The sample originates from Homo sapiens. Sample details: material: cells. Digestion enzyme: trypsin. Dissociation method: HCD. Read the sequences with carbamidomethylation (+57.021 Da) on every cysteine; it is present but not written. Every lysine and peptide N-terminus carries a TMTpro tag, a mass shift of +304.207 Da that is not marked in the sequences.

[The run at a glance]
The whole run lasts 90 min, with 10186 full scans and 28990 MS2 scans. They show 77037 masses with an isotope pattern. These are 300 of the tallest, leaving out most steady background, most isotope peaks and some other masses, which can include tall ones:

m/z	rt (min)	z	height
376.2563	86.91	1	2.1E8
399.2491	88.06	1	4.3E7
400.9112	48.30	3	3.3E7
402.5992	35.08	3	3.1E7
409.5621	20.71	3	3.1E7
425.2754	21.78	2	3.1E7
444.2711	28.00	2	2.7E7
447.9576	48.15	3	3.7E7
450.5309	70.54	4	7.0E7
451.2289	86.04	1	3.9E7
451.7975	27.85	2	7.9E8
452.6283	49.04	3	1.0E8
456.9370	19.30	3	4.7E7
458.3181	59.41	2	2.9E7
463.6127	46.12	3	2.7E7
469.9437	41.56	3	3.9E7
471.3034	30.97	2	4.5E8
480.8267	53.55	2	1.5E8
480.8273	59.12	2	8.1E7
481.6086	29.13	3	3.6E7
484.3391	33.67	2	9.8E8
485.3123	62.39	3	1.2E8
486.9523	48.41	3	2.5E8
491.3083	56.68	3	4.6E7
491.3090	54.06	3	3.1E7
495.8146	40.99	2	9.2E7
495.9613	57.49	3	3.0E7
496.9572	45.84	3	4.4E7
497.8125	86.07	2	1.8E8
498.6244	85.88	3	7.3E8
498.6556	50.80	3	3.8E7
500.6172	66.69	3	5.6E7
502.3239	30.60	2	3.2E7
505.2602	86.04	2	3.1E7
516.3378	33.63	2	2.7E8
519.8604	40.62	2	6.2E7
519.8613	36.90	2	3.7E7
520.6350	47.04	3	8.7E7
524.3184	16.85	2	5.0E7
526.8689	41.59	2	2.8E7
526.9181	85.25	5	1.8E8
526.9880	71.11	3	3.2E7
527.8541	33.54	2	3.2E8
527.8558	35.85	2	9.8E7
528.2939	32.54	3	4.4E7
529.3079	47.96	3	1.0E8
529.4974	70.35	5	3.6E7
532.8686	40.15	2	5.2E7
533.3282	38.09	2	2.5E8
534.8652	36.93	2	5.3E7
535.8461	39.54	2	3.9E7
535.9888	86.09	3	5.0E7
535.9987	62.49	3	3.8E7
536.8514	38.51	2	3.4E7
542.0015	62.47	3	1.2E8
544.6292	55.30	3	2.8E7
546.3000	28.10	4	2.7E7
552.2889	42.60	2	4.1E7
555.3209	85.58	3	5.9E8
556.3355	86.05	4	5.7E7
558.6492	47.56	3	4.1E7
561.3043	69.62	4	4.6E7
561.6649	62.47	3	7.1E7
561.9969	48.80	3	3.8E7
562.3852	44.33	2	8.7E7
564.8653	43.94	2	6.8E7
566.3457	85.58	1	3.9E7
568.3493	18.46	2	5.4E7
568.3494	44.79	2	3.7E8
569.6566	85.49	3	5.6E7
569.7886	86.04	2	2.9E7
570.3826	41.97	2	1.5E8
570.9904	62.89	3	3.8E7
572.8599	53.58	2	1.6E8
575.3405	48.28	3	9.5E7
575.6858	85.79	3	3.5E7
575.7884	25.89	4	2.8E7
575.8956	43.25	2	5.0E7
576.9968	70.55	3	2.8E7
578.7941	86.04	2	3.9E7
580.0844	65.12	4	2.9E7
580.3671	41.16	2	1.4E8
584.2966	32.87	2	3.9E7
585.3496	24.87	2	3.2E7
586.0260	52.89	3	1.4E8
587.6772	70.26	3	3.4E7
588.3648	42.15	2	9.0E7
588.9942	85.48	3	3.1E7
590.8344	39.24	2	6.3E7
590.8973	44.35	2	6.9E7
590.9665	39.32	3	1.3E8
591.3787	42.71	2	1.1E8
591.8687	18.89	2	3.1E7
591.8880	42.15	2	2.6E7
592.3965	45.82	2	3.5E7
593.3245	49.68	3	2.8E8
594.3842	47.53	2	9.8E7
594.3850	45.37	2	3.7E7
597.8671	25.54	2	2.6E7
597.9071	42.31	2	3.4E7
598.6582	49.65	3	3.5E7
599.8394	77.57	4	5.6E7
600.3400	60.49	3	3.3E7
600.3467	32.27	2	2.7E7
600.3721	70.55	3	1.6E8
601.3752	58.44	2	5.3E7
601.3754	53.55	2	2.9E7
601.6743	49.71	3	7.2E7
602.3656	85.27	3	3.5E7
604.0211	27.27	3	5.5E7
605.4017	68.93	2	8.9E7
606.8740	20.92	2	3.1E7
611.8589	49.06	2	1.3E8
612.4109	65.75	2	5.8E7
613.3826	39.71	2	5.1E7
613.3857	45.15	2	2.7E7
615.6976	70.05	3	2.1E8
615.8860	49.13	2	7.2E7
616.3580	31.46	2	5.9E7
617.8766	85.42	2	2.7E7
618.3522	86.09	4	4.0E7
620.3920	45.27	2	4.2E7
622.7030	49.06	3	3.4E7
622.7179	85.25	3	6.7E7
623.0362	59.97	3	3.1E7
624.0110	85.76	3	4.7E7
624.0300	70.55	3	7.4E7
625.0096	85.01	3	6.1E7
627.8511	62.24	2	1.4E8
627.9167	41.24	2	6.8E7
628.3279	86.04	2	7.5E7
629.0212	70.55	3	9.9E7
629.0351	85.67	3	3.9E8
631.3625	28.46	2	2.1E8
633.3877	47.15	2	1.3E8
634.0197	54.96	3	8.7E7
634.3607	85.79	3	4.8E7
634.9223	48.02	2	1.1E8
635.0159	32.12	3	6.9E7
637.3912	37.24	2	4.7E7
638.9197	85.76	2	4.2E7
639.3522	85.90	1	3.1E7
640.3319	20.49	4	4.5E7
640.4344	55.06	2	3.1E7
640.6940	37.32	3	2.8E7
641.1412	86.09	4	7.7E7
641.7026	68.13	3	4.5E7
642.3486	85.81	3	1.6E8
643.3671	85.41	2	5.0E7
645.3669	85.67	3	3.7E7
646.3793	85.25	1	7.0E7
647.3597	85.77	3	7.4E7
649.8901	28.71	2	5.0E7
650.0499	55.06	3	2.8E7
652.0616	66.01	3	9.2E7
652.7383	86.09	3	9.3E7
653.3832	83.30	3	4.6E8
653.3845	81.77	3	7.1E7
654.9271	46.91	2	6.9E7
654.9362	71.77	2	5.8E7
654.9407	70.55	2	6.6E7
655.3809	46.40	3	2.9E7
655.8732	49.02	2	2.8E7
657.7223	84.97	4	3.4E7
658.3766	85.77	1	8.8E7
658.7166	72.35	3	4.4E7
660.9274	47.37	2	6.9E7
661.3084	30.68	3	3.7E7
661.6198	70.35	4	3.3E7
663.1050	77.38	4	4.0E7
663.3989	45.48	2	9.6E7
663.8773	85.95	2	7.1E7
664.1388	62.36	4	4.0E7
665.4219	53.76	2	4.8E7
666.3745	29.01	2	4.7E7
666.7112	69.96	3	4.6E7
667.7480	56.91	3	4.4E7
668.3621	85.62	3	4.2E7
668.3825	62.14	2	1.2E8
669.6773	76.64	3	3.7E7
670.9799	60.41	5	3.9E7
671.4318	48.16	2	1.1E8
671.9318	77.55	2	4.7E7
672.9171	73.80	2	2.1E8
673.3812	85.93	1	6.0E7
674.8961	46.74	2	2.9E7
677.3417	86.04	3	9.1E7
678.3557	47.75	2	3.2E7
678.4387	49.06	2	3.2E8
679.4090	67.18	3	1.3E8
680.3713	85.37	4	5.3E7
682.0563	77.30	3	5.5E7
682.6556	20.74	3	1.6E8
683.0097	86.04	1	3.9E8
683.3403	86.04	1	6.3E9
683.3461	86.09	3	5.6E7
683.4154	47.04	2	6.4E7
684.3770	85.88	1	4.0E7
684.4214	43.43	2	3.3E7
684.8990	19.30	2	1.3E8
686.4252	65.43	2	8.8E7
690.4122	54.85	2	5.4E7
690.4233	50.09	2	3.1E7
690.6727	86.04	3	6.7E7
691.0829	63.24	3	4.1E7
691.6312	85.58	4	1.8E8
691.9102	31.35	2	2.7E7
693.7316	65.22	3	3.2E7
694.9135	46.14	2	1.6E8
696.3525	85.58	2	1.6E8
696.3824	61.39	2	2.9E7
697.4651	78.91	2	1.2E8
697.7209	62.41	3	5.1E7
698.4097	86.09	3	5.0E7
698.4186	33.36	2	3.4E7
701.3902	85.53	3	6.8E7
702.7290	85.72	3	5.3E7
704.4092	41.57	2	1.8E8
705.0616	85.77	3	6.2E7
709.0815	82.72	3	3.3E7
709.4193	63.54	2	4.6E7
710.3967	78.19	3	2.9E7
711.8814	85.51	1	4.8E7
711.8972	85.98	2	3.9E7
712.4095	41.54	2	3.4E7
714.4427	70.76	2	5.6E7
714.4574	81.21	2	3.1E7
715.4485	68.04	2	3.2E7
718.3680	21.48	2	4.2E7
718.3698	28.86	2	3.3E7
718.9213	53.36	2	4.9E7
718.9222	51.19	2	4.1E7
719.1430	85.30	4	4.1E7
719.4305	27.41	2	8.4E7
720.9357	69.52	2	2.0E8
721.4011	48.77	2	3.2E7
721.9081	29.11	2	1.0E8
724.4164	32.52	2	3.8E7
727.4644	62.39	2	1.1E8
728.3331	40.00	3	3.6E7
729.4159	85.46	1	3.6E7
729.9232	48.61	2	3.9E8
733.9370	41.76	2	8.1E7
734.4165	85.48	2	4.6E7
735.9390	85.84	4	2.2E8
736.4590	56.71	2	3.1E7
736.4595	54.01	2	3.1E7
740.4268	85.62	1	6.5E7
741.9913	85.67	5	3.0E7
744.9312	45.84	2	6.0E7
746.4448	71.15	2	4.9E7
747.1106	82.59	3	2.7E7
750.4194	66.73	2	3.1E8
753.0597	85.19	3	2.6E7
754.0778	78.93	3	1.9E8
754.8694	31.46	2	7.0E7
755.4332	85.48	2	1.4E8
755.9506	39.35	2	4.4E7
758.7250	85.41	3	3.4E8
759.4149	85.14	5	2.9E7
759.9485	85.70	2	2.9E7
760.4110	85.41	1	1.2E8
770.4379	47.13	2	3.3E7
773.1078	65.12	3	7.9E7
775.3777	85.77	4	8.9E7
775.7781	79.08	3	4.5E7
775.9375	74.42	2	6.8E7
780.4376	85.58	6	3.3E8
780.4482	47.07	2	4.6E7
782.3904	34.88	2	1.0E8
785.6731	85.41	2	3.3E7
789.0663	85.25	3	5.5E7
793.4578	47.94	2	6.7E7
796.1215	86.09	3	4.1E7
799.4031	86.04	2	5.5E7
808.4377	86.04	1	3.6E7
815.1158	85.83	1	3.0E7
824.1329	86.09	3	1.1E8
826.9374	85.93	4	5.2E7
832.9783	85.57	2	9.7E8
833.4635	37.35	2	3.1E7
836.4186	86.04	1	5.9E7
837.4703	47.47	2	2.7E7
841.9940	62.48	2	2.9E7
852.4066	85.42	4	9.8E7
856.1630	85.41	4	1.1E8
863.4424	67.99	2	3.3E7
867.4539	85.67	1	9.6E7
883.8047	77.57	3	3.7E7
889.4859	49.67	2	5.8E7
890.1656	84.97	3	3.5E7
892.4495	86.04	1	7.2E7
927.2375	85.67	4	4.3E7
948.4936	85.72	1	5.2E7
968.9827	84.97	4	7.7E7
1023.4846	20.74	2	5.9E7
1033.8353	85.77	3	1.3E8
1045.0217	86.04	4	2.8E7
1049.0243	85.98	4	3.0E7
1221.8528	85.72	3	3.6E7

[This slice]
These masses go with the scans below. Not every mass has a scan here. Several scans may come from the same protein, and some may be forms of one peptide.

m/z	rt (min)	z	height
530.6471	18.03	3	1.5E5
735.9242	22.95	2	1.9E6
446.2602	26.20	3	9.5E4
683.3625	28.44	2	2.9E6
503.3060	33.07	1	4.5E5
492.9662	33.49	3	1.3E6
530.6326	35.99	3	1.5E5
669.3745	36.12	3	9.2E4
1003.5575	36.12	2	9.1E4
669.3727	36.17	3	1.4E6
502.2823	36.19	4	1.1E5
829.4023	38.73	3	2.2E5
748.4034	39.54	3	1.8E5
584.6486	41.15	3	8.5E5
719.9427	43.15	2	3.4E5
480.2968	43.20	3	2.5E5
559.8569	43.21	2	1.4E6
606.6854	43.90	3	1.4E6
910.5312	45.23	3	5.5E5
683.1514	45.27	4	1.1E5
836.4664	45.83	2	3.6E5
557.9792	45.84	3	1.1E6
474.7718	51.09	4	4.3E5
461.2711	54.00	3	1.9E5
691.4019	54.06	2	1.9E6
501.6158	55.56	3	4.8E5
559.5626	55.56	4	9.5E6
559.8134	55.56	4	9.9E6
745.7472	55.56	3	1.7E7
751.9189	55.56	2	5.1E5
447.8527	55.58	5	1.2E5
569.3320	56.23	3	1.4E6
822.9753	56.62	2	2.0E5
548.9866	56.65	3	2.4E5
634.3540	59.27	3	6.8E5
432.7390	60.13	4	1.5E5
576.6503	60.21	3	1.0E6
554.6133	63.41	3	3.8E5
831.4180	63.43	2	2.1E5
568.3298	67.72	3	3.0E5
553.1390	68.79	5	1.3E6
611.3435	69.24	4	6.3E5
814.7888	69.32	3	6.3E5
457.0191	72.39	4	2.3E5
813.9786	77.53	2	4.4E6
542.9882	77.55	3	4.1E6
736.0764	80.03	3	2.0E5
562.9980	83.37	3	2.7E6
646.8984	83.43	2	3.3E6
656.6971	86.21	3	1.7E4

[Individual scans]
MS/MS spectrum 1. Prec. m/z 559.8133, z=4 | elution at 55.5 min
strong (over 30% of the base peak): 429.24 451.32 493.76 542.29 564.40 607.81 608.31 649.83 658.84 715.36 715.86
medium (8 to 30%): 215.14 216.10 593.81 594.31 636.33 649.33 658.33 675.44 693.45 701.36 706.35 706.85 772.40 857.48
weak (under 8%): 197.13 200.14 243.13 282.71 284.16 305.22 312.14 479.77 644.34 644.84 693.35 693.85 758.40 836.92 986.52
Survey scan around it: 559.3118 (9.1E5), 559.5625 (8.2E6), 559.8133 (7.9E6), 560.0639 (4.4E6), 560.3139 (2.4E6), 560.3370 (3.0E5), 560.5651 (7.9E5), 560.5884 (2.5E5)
Top candidate: RPSPDEPMTNLELK isolated at M+1 (98%)
Assigned peaks: 215.14 = internal LE-CO, 216.10 = internal TN, 243.13 = internal LE, 282.71 = y2^2, 305.22 = whole tag, 429.24 = b5^2, 451.32 = y1, 493.76 = b6^2, 542.29 = b7^2, 564.40 = y2, 607.81 = b8^2, 608.31 = b8^2 iso1, 649.33 = b9-H2O^2, 649.83 = b9-H2O^2 iso1, 658.33 = b9^2, 658.84 = b9^2 iso1, 675.44 = y3-H2O, 693.45 = y3, 706.35 = b10-H2O^2, 706.85 = b10-H2O^2 iso1, 715.36 = b10^2, 715.86 = b10^2 iso1, 857.48 = b5, 986.52 = b6

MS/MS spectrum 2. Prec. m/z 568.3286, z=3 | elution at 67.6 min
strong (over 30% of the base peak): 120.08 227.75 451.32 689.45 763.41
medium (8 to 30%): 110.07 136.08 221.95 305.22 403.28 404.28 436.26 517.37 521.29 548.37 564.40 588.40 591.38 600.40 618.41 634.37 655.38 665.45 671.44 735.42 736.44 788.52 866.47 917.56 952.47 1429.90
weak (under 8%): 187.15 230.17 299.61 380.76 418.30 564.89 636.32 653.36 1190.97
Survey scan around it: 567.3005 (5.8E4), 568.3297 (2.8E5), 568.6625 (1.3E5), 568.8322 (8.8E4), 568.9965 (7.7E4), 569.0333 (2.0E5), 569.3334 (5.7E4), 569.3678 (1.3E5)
Top candidate: VLTAVEMGM[Oxidation]K (95%)
Assigned peaks: 305.22 = whole tag, 404.28 = b1, 451.32 = y1, 517.37 = b2, 591.38 = y3-CH4SO, 600.40 = b3-H2O, 618.41 = b3, 655.38 = y3, 671.44 = b4-H2O, 689.45 = b4, 788.52 = b5, 917.56 = b6

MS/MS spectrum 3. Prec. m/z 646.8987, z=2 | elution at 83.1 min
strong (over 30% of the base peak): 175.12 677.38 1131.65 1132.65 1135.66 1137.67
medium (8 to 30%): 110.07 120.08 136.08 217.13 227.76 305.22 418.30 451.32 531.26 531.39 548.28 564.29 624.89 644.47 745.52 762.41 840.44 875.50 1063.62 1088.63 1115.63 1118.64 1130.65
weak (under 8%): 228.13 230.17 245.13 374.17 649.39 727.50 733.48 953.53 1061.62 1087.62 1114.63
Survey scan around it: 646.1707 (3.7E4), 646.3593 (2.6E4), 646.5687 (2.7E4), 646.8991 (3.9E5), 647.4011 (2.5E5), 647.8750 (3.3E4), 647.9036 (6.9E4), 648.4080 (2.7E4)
Top candidate: LILTPFER (98%)
Assigned peaks: 120.08 = Imm-F, 175.12 = y1, 305.22 = whole tag, 374.17 = internal PFE, 418.30 = b1, 531.26 = y4-NH3, 531.39 = b2, 548.28 = y4, 644.47 = b3, 727.50 = b4-H2O, 745.52 = b4, 762.41 = y6, 875.50 = y7

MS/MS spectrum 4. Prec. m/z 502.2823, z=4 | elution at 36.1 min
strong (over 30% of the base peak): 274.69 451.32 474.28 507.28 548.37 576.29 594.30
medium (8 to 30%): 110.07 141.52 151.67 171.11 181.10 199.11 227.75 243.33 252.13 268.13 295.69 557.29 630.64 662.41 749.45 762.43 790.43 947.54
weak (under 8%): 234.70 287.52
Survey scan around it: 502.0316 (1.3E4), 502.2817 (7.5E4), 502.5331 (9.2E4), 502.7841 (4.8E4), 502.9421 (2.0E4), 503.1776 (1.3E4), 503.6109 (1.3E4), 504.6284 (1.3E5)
Top candidate: SDSPVPTAPTSGGPK (99%)
Assigned peaks: 171.11 = internal PT-CO, 181.10 = internal PT-H2O, 199.11 = internal PT, 274.69 = y2^2, 451.32 = y1, 474.28 = y7^2, 507.28 = b2, 548.37 = y2, 576.29 = b3-H2O, 594.30 = b3, 662.41 = y4, 749.45 = y5, 762.43 = a5, 790.43 = b5, 947.54 = y7

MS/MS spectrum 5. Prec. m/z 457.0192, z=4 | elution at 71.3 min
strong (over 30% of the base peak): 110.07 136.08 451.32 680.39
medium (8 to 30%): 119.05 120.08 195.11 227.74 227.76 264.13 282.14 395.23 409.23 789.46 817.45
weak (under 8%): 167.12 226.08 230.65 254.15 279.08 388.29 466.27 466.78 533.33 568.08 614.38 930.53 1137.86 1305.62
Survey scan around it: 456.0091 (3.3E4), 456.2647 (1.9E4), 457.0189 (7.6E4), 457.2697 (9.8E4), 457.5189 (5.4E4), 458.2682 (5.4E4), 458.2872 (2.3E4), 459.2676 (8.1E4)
Top candidate: DLFHIPPSYK (99%)
Assigned peaks: 110.07 = Imm-H, 120.08 = Imm-F, 136.08 = Imm-Y, 167.12 = internal PP-CO, 195.11 = internal PP, 264.13 = internal PPS-H2O, 282.14 = internal PPS, 409.23 = b4^2, 451.32 = y1, 533.33 = b2, 614.38 = y2, 680.39 = b3, 789.46 = a4, 817.45 = b4, 930.53 = b5

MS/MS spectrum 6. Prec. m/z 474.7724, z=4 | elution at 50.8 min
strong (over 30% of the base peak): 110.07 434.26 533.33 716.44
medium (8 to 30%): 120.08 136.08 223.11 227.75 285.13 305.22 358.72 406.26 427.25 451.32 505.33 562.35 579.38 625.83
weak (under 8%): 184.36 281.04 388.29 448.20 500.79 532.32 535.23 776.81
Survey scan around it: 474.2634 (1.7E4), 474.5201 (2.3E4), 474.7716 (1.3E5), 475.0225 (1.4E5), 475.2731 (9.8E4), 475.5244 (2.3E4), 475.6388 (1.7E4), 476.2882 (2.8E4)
Top candidate: EVLSYFHHQK (99%)
Assigned peaks: 110.07 = Imm-H, 120.08 = Imm-F, 136.08 = Imm-Y, 285.13 = internal FH, 305.22 = whole tag, 358.72 = y3^2, 406.26 = a1, 427.25 = y4^2, 434.26 = b1, 448.20 = internal YFH, 451.32 = y1, 500.79 = y5^2, 505.33 = a2, 533.33 = b2, 535.23 = internal SYFH, 562.35 = y2-NH3, 579.38 = y2, 625.83 = y7^2, 716.44 = y3

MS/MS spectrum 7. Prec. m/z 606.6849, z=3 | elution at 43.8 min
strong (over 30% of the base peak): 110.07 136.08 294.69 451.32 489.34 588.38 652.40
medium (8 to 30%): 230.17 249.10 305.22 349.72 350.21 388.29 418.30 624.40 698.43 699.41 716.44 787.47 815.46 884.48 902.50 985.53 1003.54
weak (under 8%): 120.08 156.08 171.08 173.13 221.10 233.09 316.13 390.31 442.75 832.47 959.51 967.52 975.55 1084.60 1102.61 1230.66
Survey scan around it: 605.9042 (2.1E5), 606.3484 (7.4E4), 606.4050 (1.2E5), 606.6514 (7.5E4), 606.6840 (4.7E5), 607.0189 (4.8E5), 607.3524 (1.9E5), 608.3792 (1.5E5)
Top candidate: LAYYSTVQHK (99%)
Assigned peaks: 110.07 = Imm-H, 136.08 = Imm-Y, 294.69 = y2^2, 305.22 = whole tag, 350.21 = y3-NH3^2, 390.31 = a1, 418.30 = b1, 451.32 = y1, 489.34 = b2, 588.38 = y2, 624.40 = a3, 652.40 = b3, 698.43 = y3-H2O, 699.41 = y3-NH3, 716.44 = y3, 787.47 = a4, 815.46 = b4, 884.48 = b5-H2O, 902.50 = b5, 975.55 = a6, 985.53 = b6-H2O, 1003.54 = b6, 1084.60 = b7-H2O, 1102.61 = b7, 1230.66 = b8

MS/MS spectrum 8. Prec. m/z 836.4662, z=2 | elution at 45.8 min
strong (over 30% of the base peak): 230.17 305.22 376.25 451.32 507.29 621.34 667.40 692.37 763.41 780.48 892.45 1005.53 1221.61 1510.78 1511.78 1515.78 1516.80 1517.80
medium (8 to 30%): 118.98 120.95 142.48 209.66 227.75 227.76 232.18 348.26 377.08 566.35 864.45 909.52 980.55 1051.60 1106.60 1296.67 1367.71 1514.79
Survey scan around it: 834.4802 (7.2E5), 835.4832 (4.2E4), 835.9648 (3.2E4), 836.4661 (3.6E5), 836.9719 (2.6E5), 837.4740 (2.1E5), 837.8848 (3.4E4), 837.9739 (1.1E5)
Top candidate: AMNAAEITDK (99%)
Assigned peaks: 305.22 = whole tag, 348.26 = a1, 376.25 = b1, 451.32 = y1, 507.29 = b2, 566.35 = y2, 621.34 = b3, 667.40 = y3, 692.37 = b4, 763.41 = b5, 780.48 = y4, 864.45 = a6, 892.45 = b6, 909.52 = y5, 980.55 = y6, 1005.53 = b7, 1051.60 = y7, 1221.61 = b9, 1296.67 = y9

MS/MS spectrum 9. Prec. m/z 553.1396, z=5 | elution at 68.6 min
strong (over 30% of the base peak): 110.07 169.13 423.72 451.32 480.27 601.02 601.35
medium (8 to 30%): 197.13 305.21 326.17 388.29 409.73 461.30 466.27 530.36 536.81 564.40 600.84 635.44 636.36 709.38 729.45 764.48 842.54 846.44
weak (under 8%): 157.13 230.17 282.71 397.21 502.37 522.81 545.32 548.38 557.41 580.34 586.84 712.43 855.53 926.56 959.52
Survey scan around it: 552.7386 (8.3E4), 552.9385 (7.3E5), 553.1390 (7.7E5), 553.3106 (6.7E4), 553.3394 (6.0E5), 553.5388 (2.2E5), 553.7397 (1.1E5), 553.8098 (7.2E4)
Top candidate: FQEHIIQAPKPVEAIK isolated at M+1 (99%)
Assigned peaks: 110.07 = Imm-H, 169.13 = internal PV-CO, 197.13 = internal PV, 282.71 = y2^2, 305.21 = whole tag, 326.17 = internal PVE, 397.21 = internal PVEA, 423.72 = b4^2, 451.32 = y1, 480.27 = b5^2, 502.37 = internal PK-CO, 530.36 = internal PK, 536.81 = b6^2, 564.40 = y2, 580.34 = b2, 600.84 = b7^2, 601.02 = b10^3, 601.35 = b10^3 iso1, 635.44 = y3, 636.36 = b8^2, 709.38 = b3, 729.45 = internal QAPK, 764.48 = y4, 846.44 = b4, 855.53 = internal PKPVE, 926.56 = internal PKPVEA, 959.52 = b5

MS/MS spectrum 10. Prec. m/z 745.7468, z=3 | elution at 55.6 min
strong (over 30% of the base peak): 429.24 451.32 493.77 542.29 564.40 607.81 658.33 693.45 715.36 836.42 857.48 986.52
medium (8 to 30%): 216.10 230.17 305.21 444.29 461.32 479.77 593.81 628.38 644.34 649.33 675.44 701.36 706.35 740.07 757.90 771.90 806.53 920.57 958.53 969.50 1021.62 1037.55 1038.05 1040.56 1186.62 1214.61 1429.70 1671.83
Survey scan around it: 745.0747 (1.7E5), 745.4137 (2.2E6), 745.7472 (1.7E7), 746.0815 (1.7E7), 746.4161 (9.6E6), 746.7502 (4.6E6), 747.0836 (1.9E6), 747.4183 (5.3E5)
Top candidate: RPSPDEPMTNLELK (99%)
Assigned peaks: 216.10 = internal TN, 305.21 = whole tag, 429.24 = b5^2, 451.32 = y1, 461.32 = b1, 493.77 = b6^2, 542.29 = b7^2, 564.40 = y2, 607.81 = b8^2, 628.38 = b3-NH3, 649.33 = b9-H2O^2, 658.33 = b9^2, 675.44 = y3-H2O, 693.45 = y3, 706.35 = b10-H2O^2, 715.36 = b10^2, 740.07 = p-NH3^3, 771.90 = b11^2, 806.53 = y4, 836.42 = b12^2, 857.48 = b5, 920.57 = y5, 958.53 = a6, 969.50 = b6-NH3, 986.52 = b6, 1021.62 = y6, 1186.62 = a8, 1214.61 = b8, 1429.70 = b10, 1671.83 = b12

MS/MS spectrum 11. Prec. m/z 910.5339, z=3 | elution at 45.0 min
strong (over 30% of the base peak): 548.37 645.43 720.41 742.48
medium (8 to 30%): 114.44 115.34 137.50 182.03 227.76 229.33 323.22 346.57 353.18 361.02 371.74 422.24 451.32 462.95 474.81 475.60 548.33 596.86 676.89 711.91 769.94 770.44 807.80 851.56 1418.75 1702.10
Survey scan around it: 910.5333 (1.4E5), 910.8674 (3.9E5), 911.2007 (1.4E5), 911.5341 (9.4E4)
Top candidate: NKPGPYSSVPPPSAPPPK (99%)
Assigned peaks: 323.22 = y3^2, 353.18 = internal PPSA, 371.74 = y4^2, 451.32 = y1, 474.81 = b3^2, 548.37 = y2, 645.43 = y3, 676.89 = b7^2, 720.41 = b8^2, 742.48 = y4, 769.94 = b9^2, 770.44 = b9^2 iso1, 851.56 = b2

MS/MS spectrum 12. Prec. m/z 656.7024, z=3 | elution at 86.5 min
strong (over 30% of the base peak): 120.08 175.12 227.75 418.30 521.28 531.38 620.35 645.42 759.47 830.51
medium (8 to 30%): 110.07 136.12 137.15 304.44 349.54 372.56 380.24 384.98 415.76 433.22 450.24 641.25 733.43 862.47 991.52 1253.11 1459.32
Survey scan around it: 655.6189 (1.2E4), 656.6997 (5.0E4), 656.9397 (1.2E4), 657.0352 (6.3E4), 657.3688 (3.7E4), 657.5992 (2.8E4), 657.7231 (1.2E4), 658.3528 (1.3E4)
Top candidate: LLNNAFEELVAFQR (99%)
Assigned peaks: 120.08 = Imm-F, 175.12 = y1, 418.30 = b1, 433.22 = y3-NH3, 450.24 = y3, 521.28 = y4, 531.38 = b2, 620.35 = y5, 645.42 = b3, 733.43 = y6, 759.47 = b4, 830.51 = b5, 862.47 = y7, 991.52 = y8

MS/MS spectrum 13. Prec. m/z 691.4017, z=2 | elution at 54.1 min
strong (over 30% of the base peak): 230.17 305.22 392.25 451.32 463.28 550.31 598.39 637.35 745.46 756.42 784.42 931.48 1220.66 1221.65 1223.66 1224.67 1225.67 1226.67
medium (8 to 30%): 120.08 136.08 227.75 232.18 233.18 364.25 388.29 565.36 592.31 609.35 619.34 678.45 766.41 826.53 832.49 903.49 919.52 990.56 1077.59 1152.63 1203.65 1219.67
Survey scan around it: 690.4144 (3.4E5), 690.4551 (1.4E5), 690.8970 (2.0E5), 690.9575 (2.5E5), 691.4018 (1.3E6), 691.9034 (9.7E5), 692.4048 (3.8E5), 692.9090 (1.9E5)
Top candidate: SASSFFK (99%)
Assigned peaks: 120.08 = Imm-F, 305.22 = whole tag, 364.25 = a1, 392.25 = b1, 451.32 = y1, 463.28 = b2, 550.31 = b3, 598.39 = y2, 609.35 = a4, 619.34 = b4-H2O, 637.35 = b4, 745.46 = y3, 756.42 = a5, 766.41 = b5-H2O, 784.42 = b5, 832.49 = y4, 903.49 = a6, 919.52 = y5, 931.48 = b6, 990.56 = y6

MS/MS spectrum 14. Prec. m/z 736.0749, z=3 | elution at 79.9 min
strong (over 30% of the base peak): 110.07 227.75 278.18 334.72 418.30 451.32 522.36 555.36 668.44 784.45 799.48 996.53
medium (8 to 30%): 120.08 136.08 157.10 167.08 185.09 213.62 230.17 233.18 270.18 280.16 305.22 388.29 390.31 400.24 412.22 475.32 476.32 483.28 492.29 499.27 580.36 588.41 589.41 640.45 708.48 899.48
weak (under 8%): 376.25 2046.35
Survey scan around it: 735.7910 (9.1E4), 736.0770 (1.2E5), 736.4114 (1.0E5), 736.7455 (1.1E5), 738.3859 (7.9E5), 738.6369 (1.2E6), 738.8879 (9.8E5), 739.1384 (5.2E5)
Top candidate: IHIMPSLNPDGFEK (99%)
Assigned peaks: 110.07 = Imm-H, 120.08 = Imm-F, 157.10 = internal PS-CO, 167.08 = internal PS-H2O, 185.09 = internal PS, 278.18 = b2^2, 305.22 = whole tag, 334.72 = b3^2, 390.31 = a1, 400.24 = b4^2, 412.22 = internal PSLN, 418.30 = b1, 451.32 = y1, 483.28 = b6-H2O^2, 492.29 = b6^2, 555.36 = b2, 580.36 = y2, 640.45 = a3, 668.44 = b3, 784.45 = y4, 799.48 = b4, 899.48 = y5, 996.53 = y6

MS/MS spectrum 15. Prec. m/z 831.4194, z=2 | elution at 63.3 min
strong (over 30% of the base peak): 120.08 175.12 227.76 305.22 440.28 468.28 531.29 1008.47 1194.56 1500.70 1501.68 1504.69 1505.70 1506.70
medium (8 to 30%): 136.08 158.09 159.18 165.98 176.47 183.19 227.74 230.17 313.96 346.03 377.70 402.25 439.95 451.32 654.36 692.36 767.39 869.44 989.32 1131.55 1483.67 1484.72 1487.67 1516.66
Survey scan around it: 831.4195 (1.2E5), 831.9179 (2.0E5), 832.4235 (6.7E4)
Top candidate: YWSQFDENIR (99%)
Assigned peaks: 120.08 = Imm-F, 136.08 = Imm-Y, 158.09 = y1-NH3, 175.12 = y1, 305.22 = whole tag, 402.25 = y3, 440.28 = a1, 468.28 = b1, 531.29 = y4, 654.36 = b2, 869.44 = b4, 1008.47 = y8, 1131.55 = b6, 1194.56 = y9

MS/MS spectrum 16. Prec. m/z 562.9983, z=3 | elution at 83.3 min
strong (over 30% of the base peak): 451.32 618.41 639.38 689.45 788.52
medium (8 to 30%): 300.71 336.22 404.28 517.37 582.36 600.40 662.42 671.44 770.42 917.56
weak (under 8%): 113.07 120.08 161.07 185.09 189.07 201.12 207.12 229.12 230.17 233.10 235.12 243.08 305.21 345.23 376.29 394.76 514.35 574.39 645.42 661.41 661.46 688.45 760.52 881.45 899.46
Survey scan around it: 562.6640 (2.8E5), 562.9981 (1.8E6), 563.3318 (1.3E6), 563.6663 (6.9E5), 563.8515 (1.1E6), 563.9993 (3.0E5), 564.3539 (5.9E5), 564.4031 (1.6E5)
Compared with scan 2, this peptide measures about 15.99 Da lighter. Recurring here: that scan's b1, b2, b3, b4, b5, b6 and y1. Shifted by that mass: scan 2's y3 to 639.38.
Top candidate: VLTAVEMGMK (99%)
Assigned peaks: 161.07 = internal MG-CO, 189.07 = internal MG, 201.12 = internal VE-CO, 229.12 = internal VE, 305.21 = whole tag, 376.29 = a1, 404.28 = b1, 451.32 = y1, 517.37 = b2, 582.36 = y2, 600.40 = b3-H2O, 618.41 = b3, 639.38 = y3, 671.44 = b4-H2O, 689.45 = b4, 760.52 = a5, 770.42 = y4, 788.52 = b5, 881.45 = y5-H2O, 899.46 = y5, 917.56 = b6

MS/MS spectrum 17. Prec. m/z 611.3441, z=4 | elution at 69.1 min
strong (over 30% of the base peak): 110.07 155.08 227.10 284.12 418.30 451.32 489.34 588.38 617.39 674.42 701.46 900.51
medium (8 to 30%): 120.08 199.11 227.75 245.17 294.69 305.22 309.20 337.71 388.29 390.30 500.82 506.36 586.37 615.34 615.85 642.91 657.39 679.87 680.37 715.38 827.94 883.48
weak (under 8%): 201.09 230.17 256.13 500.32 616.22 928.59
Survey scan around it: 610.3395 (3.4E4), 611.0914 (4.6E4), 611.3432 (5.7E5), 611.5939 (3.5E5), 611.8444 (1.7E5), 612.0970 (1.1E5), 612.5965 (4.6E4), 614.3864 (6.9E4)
Top candidate: LAQGPELAEDDANLLHK (99%)
Assigned peaks: 110.07 = Imm-H, 155.08 = internal GP, 199.11 = internal PE-CO, 201.09 = internal AE, 227.10 = internal PE, 284.12 = internal GPE, 294.69 = y2^2, 305.22 = whole tag, 390.30 = a1, 418.30 = b1, 451.32 = y1, 489.34 = b2, 500.32 = y6^2, 588.38 = y2, 615.34 = y8^2, 615.85 = y8^2 iso1, 617.39 = b3, 657.39 = b4-NH3, 674.42 = b4, 679.87 = y9^2, 680.37 = y9^2 iso1, 701.46 = y3, 715.38 = y10^2, 883.48 = b6-NH3, 900.51 = b6, 928.59 = y5

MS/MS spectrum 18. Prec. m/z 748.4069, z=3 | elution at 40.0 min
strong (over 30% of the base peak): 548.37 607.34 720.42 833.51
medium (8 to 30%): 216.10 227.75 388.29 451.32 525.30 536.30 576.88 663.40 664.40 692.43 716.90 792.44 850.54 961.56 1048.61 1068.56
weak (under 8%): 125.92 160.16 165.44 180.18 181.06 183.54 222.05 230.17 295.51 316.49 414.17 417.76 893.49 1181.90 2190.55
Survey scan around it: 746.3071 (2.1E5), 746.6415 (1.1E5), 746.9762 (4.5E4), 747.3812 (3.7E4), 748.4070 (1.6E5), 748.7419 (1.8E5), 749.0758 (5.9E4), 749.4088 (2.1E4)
Top candidate: SGSALLQSQSSTEDPK (99%)
Assigned peaks: 216.10 = internal QS, 451.32 = y1, 536.30 = b3, 548.37 = y2, 607.34 = b4, 663.40 = y3, 692.43 = a5, 720.42 = b5, 792.44 = y4, 833.51 = b6, 893.49 = y5, 961.56 = b7

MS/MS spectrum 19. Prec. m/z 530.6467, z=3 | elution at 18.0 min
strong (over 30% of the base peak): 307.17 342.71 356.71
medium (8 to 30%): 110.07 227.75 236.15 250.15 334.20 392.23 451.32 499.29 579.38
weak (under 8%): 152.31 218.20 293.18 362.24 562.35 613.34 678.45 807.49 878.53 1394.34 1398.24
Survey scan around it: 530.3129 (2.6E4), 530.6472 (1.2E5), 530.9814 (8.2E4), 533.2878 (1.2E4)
Top candidate: GHNVAEVQK (99%)
Assigned peaks: 110.07 = Imm-H, 250.15 = b2^2, 307.17 = b3^2, 356.71 = b4^2, 362.24 = b1, 392.23 = b5^2, 451.32 = y1, 499.29 = b2, 562.35 = y2-NH3, 579.38 = y2, 613.34 = b3, 678.45 = y3, 807.49 = y4, 878.53 = y5

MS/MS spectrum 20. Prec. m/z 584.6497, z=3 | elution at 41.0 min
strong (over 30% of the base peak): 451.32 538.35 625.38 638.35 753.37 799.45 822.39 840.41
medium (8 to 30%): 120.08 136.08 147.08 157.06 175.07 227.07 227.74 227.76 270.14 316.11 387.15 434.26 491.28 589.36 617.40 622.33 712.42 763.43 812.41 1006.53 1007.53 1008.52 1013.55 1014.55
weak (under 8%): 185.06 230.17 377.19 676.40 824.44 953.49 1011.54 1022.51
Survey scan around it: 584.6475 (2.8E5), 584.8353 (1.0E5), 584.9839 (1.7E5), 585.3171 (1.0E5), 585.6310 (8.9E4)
Top candidate: EGFDSISSSSK (99%)
Assigned peaks: 120.08 = Imm-F, 147.08 = internal SS-CO, 157.06 = internal SS-H2O, 175.07 = internal SS, 434.26 = b1, 451.32 = y1, 491.28 = b2, 538.35 = y2, 622.33 = y9-H2O^2, 625.38 = y3, 638.35 = b3, 712.42 = y4, 753.37 = b4, 799.45 = y5, 812.41 = a5, 822.39 = b5-H2O, 840.41 = b5, 953.49 = b6, 1022.51 = b7-H2O

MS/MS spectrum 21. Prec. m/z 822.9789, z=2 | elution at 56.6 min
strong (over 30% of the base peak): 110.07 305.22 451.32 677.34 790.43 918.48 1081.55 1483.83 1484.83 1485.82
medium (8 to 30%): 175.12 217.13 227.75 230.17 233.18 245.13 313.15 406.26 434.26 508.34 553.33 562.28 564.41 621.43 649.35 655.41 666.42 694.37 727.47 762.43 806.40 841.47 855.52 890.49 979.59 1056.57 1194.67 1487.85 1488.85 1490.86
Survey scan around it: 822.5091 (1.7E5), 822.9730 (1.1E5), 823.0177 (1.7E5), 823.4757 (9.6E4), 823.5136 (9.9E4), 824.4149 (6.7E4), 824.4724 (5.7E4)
Top candidate: ENELQYLK (99%)
Assigned peaks: 305.22 = whole tag, 406.26 = a1, 434.26 = b1, 451.32 = y1, 564.41 = y2, 649.35 = a3, 677.34 = b3, 727.47 = y3, 762.43 = a4, 790.43 = b4, 855.52 = y4, 890.49 = a5, 918.48 = b5, 1081.55 = b6, 1194.67 = y7-NH3

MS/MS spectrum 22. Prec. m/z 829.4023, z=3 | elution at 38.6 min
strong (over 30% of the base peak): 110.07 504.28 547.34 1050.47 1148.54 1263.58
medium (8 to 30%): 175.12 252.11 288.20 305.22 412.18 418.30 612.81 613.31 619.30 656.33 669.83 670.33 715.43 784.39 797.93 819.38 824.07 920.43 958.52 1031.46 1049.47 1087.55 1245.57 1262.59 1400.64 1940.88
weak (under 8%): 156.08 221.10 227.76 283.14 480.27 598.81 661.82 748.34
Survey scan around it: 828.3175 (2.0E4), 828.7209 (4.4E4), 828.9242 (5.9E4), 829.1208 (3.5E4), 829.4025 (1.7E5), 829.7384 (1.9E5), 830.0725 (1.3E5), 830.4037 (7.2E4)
Top candidate: LEPANEEHNVETAEDSEIR (99%)
Assigned peaks: 110.07 = Imm-H, 175.12 = y1, 252.11 = internal HN, 283.14 = internal PAN, 288.20 = y2, 305.22 = whole tag, 412.18 = internal EPAN, 418.30 = b1, 504.28 = y4, 547.34 = b2, 612.81 = b8^2, 619.30 = y5, 669.83 = b9^2, 670.33 = b9^2 iso1, 715.43 = b4, 748.34 = y6, 819.38 = y7, 920.43 = y8, 958.52 = b6, 1031.46 = y9-H2O, 1049.47 = y9, 1050.47 = y9 iso1, 1087.55 = b7, 1148.54 = y10, 1262.59 = y11

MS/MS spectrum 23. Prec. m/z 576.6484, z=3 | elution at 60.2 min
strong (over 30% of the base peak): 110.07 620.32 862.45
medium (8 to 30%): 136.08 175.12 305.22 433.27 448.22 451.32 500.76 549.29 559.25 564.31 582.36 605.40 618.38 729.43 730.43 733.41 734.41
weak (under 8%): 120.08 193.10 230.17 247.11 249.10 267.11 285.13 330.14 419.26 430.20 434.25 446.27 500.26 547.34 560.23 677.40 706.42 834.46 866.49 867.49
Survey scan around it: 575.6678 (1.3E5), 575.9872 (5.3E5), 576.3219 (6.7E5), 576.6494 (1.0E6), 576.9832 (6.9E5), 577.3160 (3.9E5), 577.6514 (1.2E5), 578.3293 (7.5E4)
Top candidate: EDAIEHFMK (99%)
Assigned peaks: 110.07 = Imm-H, 120.08 = Imm-F, 249.10 = internal EH-H2O, 267.11 = internal EH, 285.13 = internal HF, 305.22 = whole tag, 434.25 = b1, 451.32 = y1, 500.26 = b6^2, 549.29 = b2, 582.36 = y2, 620.32 = b3, 729.43 = y3, 733.41 = b4, 834.46 = a5, 862.45 = b5, 866.49 = y4

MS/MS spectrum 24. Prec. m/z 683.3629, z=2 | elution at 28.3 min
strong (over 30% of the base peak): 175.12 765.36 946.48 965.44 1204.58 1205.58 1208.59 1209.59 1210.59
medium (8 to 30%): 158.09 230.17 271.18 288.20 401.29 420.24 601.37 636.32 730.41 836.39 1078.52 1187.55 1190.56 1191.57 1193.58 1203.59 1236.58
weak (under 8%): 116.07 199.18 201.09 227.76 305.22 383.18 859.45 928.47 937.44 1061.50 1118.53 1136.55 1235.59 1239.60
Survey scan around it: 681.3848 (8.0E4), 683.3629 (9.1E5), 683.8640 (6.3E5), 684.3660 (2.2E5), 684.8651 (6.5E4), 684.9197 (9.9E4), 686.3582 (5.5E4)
Top candidate: DSEEAEIIR (99%)
Assigned peaks: 158.09 = y1-NH3, 175.12 = y1, 201.09 = internal EA, 271.18 = y2-NH3, 288.20 = y2, 305.22 = whole tag, 401.29 = y3, 420.24 = b1, 601.37 = y5, 636.32 = b3, 730.41 = y6, 765.36 = b4, 836.39 = b5, 859.45 = y7, 928.47 = y8-H2O, 937.44 = a6, 946.48 = y8, 965.44 = b6, 1078.52 = b7

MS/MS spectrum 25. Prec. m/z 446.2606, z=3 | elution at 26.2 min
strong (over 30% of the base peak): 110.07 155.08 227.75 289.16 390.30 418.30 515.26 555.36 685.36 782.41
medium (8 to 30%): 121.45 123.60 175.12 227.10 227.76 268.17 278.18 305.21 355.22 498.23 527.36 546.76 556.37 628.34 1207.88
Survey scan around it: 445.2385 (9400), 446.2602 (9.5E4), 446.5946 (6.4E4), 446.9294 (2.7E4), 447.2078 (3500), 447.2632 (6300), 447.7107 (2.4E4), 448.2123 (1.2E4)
Top candidate: LHPGLPENR (99%)
Assigned peaks: 110.07 = Imm-H, 155.08 = internal PG, 175.12 = y1, 227.10 = internal PE, 268.17 = internal PGL, 278.18 = b2^2, 289.16 = y2, 305.21 = whole tag, 355.22 = b4^2, 390.30 = a1, 418.30 = b1, 498.23 = y4-NH3, 515.26 = y4, 527.36 = a2, 555.36 = b2, 628.34 = y5, 685.36 = y6, 782.41 = y7

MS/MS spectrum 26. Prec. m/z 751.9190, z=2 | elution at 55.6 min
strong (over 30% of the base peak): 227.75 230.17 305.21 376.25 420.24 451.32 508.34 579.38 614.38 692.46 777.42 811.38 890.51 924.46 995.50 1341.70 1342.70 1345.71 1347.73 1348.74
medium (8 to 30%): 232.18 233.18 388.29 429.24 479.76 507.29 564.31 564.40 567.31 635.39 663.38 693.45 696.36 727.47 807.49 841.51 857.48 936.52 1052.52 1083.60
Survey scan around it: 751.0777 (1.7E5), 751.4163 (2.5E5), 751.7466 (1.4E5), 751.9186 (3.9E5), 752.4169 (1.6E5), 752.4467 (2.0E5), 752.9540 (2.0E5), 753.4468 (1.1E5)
Top candidate: DFEDLAGK (99%)
Assigned peaks: 305.21 = whole tag, 420.24 = b1, 451.32 = y1, 508.34 = y2, 567.31 = b2, 579.38 = y3, 692.46 = y4, 696.36 = b3, 807.49 = y5, 811.38 = b4, 924.46 = b5, 936.52 = y6, 995.50 = b6, 1052.52 = b7, 1083.60 = y7

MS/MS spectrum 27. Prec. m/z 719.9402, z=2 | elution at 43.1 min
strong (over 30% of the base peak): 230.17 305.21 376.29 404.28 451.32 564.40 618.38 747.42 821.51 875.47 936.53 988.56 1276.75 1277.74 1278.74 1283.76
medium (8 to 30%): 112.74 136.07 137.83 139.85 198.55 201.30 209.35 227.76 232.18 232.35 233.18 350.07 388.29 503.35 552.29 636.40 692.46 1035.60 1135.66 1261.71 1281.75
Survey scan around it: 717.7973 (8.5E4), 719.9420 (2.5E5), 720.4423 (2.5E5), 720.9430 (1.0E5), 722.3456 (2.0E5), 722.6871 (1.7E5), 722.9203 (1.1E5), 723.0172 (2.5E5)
Top candidate: VVDEQLK (99%)
Assigned peaks: 305.21 = whole tag, 376.29 = a1, 404.28 = b1, 451.32 = y1, 503.35 = b2, 564.40 = y2, 618.38 = b3, 692.46 = y3, 747.42 = b4, 821.51 = y4, 875.47 = b5, 936.53 = y5, 988.56 = b6, 1035.60 = y6

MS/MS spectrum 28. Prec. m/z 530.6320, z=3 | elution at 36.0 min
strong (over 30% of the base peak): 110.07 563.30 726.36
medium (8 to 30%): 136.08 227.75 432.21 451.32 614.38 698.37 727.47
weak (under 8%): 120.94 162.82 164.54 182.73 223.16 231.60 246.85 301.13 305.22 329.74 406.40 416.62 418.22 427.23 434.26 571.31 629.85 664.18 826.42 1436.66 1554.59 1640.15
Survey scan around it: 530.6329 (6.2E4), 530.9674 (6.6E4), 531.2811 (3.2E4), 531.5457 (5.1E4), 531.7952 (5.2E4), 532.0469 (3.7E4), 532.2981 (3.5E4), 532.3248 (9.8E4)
Top candidate: EEYHLYK (99%)
Assigned peaks: 110.07 = Imm-H, 136.08 = Imm-Y, 301.13 = internal YH, 305.22 = whole tag, 432.21 = b4^2, 434.26 = b1, 451.32 = y1, 563.30 = b2, 614.38 = y2, 698.37 = a3, 726.36 = b3, 727.47 = y3

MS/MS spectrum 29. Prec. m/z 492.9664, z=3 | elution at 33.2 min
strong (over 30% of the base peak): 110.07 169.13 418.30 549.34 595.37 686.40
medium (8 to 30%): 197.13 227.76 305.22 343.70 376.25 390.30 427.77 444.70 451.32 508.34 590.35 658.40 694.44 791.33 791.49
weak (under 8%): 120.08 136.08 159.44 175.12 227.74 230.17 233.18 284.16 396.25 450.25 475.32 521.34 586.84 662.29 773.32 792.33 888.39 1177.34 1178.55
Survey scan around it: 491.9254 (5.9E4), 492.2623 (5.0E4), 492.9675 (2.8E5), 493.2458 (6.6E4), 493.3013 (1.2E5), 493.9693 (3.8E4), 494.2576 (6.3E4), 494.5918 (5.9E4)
Top candidate: IMHPVSGK (99%)
Assigned peaks: 110.07 = Imm-H, 169.13 = internal PV-CO, 197.13 = internal PV, 284.16 = internal PVS, 305.22 = whole tag, 343.70 = b3^2, 390.30 = a1, 396.25 = y5^2, 418.30 = b1, 451.32 = y1, 508.34 = y2, 521.34 = a2, 549.34 = b2, 595.37 = y3, 658.40 = a3, 686.40 = b3, 694.44 = y4, 791.49 = y5

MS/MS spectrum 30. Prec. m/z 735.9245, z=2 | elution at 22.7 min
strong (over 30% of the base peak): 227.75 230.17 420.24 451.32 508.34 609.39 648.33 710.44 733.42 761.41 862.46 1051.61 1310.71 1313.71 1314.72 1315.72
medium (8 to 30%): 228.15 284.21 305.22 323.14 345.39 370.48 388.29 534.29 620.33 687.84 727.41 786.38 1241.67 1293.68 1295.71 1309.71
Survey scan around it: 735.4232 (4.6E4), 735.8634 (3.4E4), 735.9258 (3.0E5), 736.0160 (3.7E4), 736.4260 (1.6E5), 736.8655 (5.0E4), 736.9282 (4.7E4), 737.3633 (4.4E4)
Top candidate: DNNLTTGK (60%) / DNNITTGK (40%)
The I/L forms fit the peaks equally well.
Assigned peaks for the first candidate: 305.22 = whole tag, 420.24 = b1, 451.32 = y1, 508.34 = y2, 534.29 = b2, 609.39 = y3, 620.33 = a3, 648.33 = b3, 710.44 = y4, 727.41 = p-NH3^2, 733.42 = a4, 761.41 = b4, 862.46 = b5, 1051.61 = y7

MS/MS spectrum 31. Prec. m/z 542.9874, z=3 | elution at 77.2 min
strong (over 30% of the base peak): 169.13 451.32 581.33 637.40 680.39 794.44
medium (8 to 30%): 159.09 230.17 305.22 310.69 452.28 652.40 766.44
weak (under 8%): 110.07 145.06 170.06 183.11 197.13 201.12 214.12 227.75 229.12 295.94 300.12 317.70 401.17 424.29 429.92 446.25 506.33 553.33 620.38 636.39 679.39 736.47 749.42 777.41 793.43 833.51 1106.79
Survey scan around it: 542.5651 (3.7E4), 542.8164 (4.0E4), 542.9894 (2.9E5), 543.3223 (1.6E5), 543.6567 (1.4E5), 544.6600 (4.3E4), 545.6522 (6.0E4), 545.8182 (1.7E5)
Top candidate: FEVNPVWK (99%)
Assigned peaks: 159.09 = Imm-W, 169.13 = internal PV-CO, 197.13 = internal PV, 201.12 = internal EV-CO, 214.12 = internal VN, 229.12 = internal EV, 305.22 = whole tag, 310.69 = y2-NH3^2, 424.29 = a1, 451.32 = y1, 452.28 = b1, 553.33 = a2, 581.33 = b2, 620.38 = y2-NH3, 637.40 = y2, 652.40 = a3, 680.39 = b3, 736.47 = y3, 766.44 = a4, 777.41 = b4-NH3, 794.44 = b4, 833.51 = y4

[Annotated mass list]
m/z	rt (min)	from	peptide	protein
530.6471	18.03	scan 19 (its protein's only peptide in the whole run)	GHNVAEVQK	SLIT2 (rests on one peptide)
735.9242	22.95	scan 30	DNNLTTGK (I or L uncertain)	CTPS1 (or a close relative)
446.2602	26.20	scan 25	LHPGLPENR	CARMIL1
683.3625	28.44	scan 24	DSEEAEIIR	PARP1
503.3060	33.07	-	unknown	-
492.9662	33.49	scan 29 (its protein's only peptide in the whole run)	IMHPVSGK	NUDT9 (rests on one peptide)
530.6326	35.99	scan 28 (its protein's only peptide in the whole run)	EEYHLYK	EVPL (rests on one peptide)
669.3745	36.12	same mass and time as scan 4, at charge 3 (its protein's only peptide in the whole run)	SDSPVPTAPTSGGPK	METTL3 (rests on one peptide)
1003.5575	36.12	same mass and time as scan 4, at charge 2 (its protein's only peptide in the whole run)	SDSPVPTAPTSGGPK	METTL3 (rests on one peptide)
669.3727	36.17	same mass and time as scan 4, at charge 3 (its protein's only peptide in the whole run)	SDSPVPTAPTSGGPK	METTL3 (rests on one peptide)
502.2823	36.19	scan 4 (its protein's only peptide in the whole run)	SDSPVPTAPTSGGPK	METTL3 (rests on one peptide)
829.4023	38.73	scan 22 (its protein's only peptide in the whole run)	LEPANEEHNVETAEDSEIR	TTF1 (rests on one peptide)
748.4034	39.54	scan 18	SGSALLQSQSSTEDPK	RNF20
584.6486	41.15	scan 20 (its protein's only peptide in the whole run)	EGFDSISSSSK	COG1 (rests on one peptide)
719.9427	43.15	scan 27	VVDEQLK	CARMIL1
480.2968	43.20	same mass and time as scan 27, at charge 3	VVDEQLK	CARMIL1
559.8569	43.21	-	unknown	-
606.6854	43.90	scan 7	LAYYSTVQHK	PANK4
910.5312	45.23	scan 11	NKPGPYSSVPPPSAPPPK	NOLC1
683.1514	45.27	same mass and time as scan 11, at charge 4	NKPGPYSSVPPPSAPPPK	NOLC1
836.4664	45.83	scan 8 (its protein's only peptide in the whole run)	AMNAAEITDK	ARF1 (or a close relative) (rests on one peptide)
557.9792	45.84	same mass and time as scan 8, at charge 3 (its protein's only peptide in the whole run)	AMNAAEITDK	ARF1 (or a close relative) (rests on one peptide)
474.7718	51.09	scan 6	EVLSYFHHQK	NCAPG2
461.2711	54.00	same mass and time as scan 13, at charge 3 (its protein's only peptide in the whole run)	SASSFFK	FSAF1 (rests on one peptide)
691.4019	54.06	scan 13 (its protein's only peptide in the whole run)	SASSFFK	FSAF1 (rests on one peptide)
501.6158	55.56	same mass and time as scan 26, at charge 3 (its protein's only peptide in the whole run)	DFEDLAGK	THUMPD3 (rests on one peptide)
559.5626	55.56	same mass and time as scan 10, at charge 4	RPSPDEPMTNLELK	CHORDC1
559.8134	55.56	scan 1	RPSPDEPMTNLELK isolated at M+1	CHORDC1
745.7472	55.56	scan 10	RPSPDEPMTNLELK	CHORDC1
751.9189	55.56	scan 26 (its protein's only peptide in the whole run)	DFEDLAGK	THUMPD3 (rests on one peptide)
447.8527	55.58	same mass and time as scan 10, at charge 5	RPSPDEPMTNLELK	CHORDC1
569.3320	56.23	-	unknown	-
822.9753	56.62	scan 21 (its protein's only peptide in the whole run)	ENELQYLK	TRIOBP (rests on one peptide)
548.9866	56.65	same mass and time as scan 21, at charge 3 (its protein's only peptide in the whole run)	ENELQYLK	TRIOBP (rests on one peptide)
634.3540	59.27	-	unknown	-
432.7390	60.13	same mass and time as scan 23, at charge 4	EDAIEHFMK	PARP1
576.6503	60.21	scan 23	EDAIEHFMK	PARP1
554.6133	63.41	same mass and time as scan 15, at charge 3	YWSQFDENIR	RNF20
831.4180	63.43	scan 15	YWSQFDENIR	RNF20
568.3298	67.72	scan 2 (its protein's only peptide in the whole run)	VLTAVEMGM[Oxidation]K	RIOK2 (rests on one peptide)
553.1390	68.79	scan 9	FQEHIIQAPKPVEAIK isolated at M+1	CHORDC1
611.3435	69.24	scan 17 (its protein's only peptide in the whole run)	LAQGPELAEDDANLLHK	WASF1 (rests on one peptide)
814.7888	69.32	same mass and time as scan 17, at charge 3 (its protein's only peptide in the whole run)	LAQGPELAEDDANLLHK	WASF1 (rests on one peptide)
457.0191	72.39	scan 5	DLFHIPPSYK	API5
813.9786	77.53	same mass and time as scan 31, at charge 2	FEVNPVWK	CTPS1
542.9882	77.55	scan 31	FEVNPVWK	CTPS1
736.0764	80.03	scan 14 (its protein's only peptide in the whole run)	IHIMPSLNPDGFEK	CPE (rests on one peptide)
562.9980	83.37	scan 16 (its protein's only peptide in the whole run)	VLTAVEMGMK	RIOK2 (rests on one peptide)
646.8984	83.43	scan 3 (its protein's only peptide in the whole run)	LILTPFER	LSG1 (rests on one peptide)
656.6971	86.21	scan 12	LLNNAFEELVAFQR	MCM3

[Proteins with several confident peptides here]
- Scans 1, 9 and 10: 2 peptides of Cysteine and histidine-rich domain-containing protein 1 (CHORDC1, Q9UHD1). These scans cover residues 92-121 of its 332 residues.
- Scans 15 and 18: 2 peptides of E3 ubiquitin-protein ligase BRE1A (RNF20, Q5VTR2). These scans cover residues 96-105 and 515-530 of its 975 residues.
- Scans 23 and 24: 2 peptides of Poly [ADP-ribose] polymerase 1 (PARP1, P09874). These scans cover residues 608-616 and 807-815 of its 1014 residues.
- Scans 25 and 27: 2 peptides of F-actin-uncapping protein LRRC16A (CARMIL1, Q5VZK9). These scans cover residues 770-776 and 1215-1223 of its 1371 residues.
- Scans 30 and 31: 2 peptides of CTP synthase 1 (CTPS1, P17812). These scans cover residues 85-92 and 482-489 of its 591 residues. 1 of the peptides could also come from a close relative.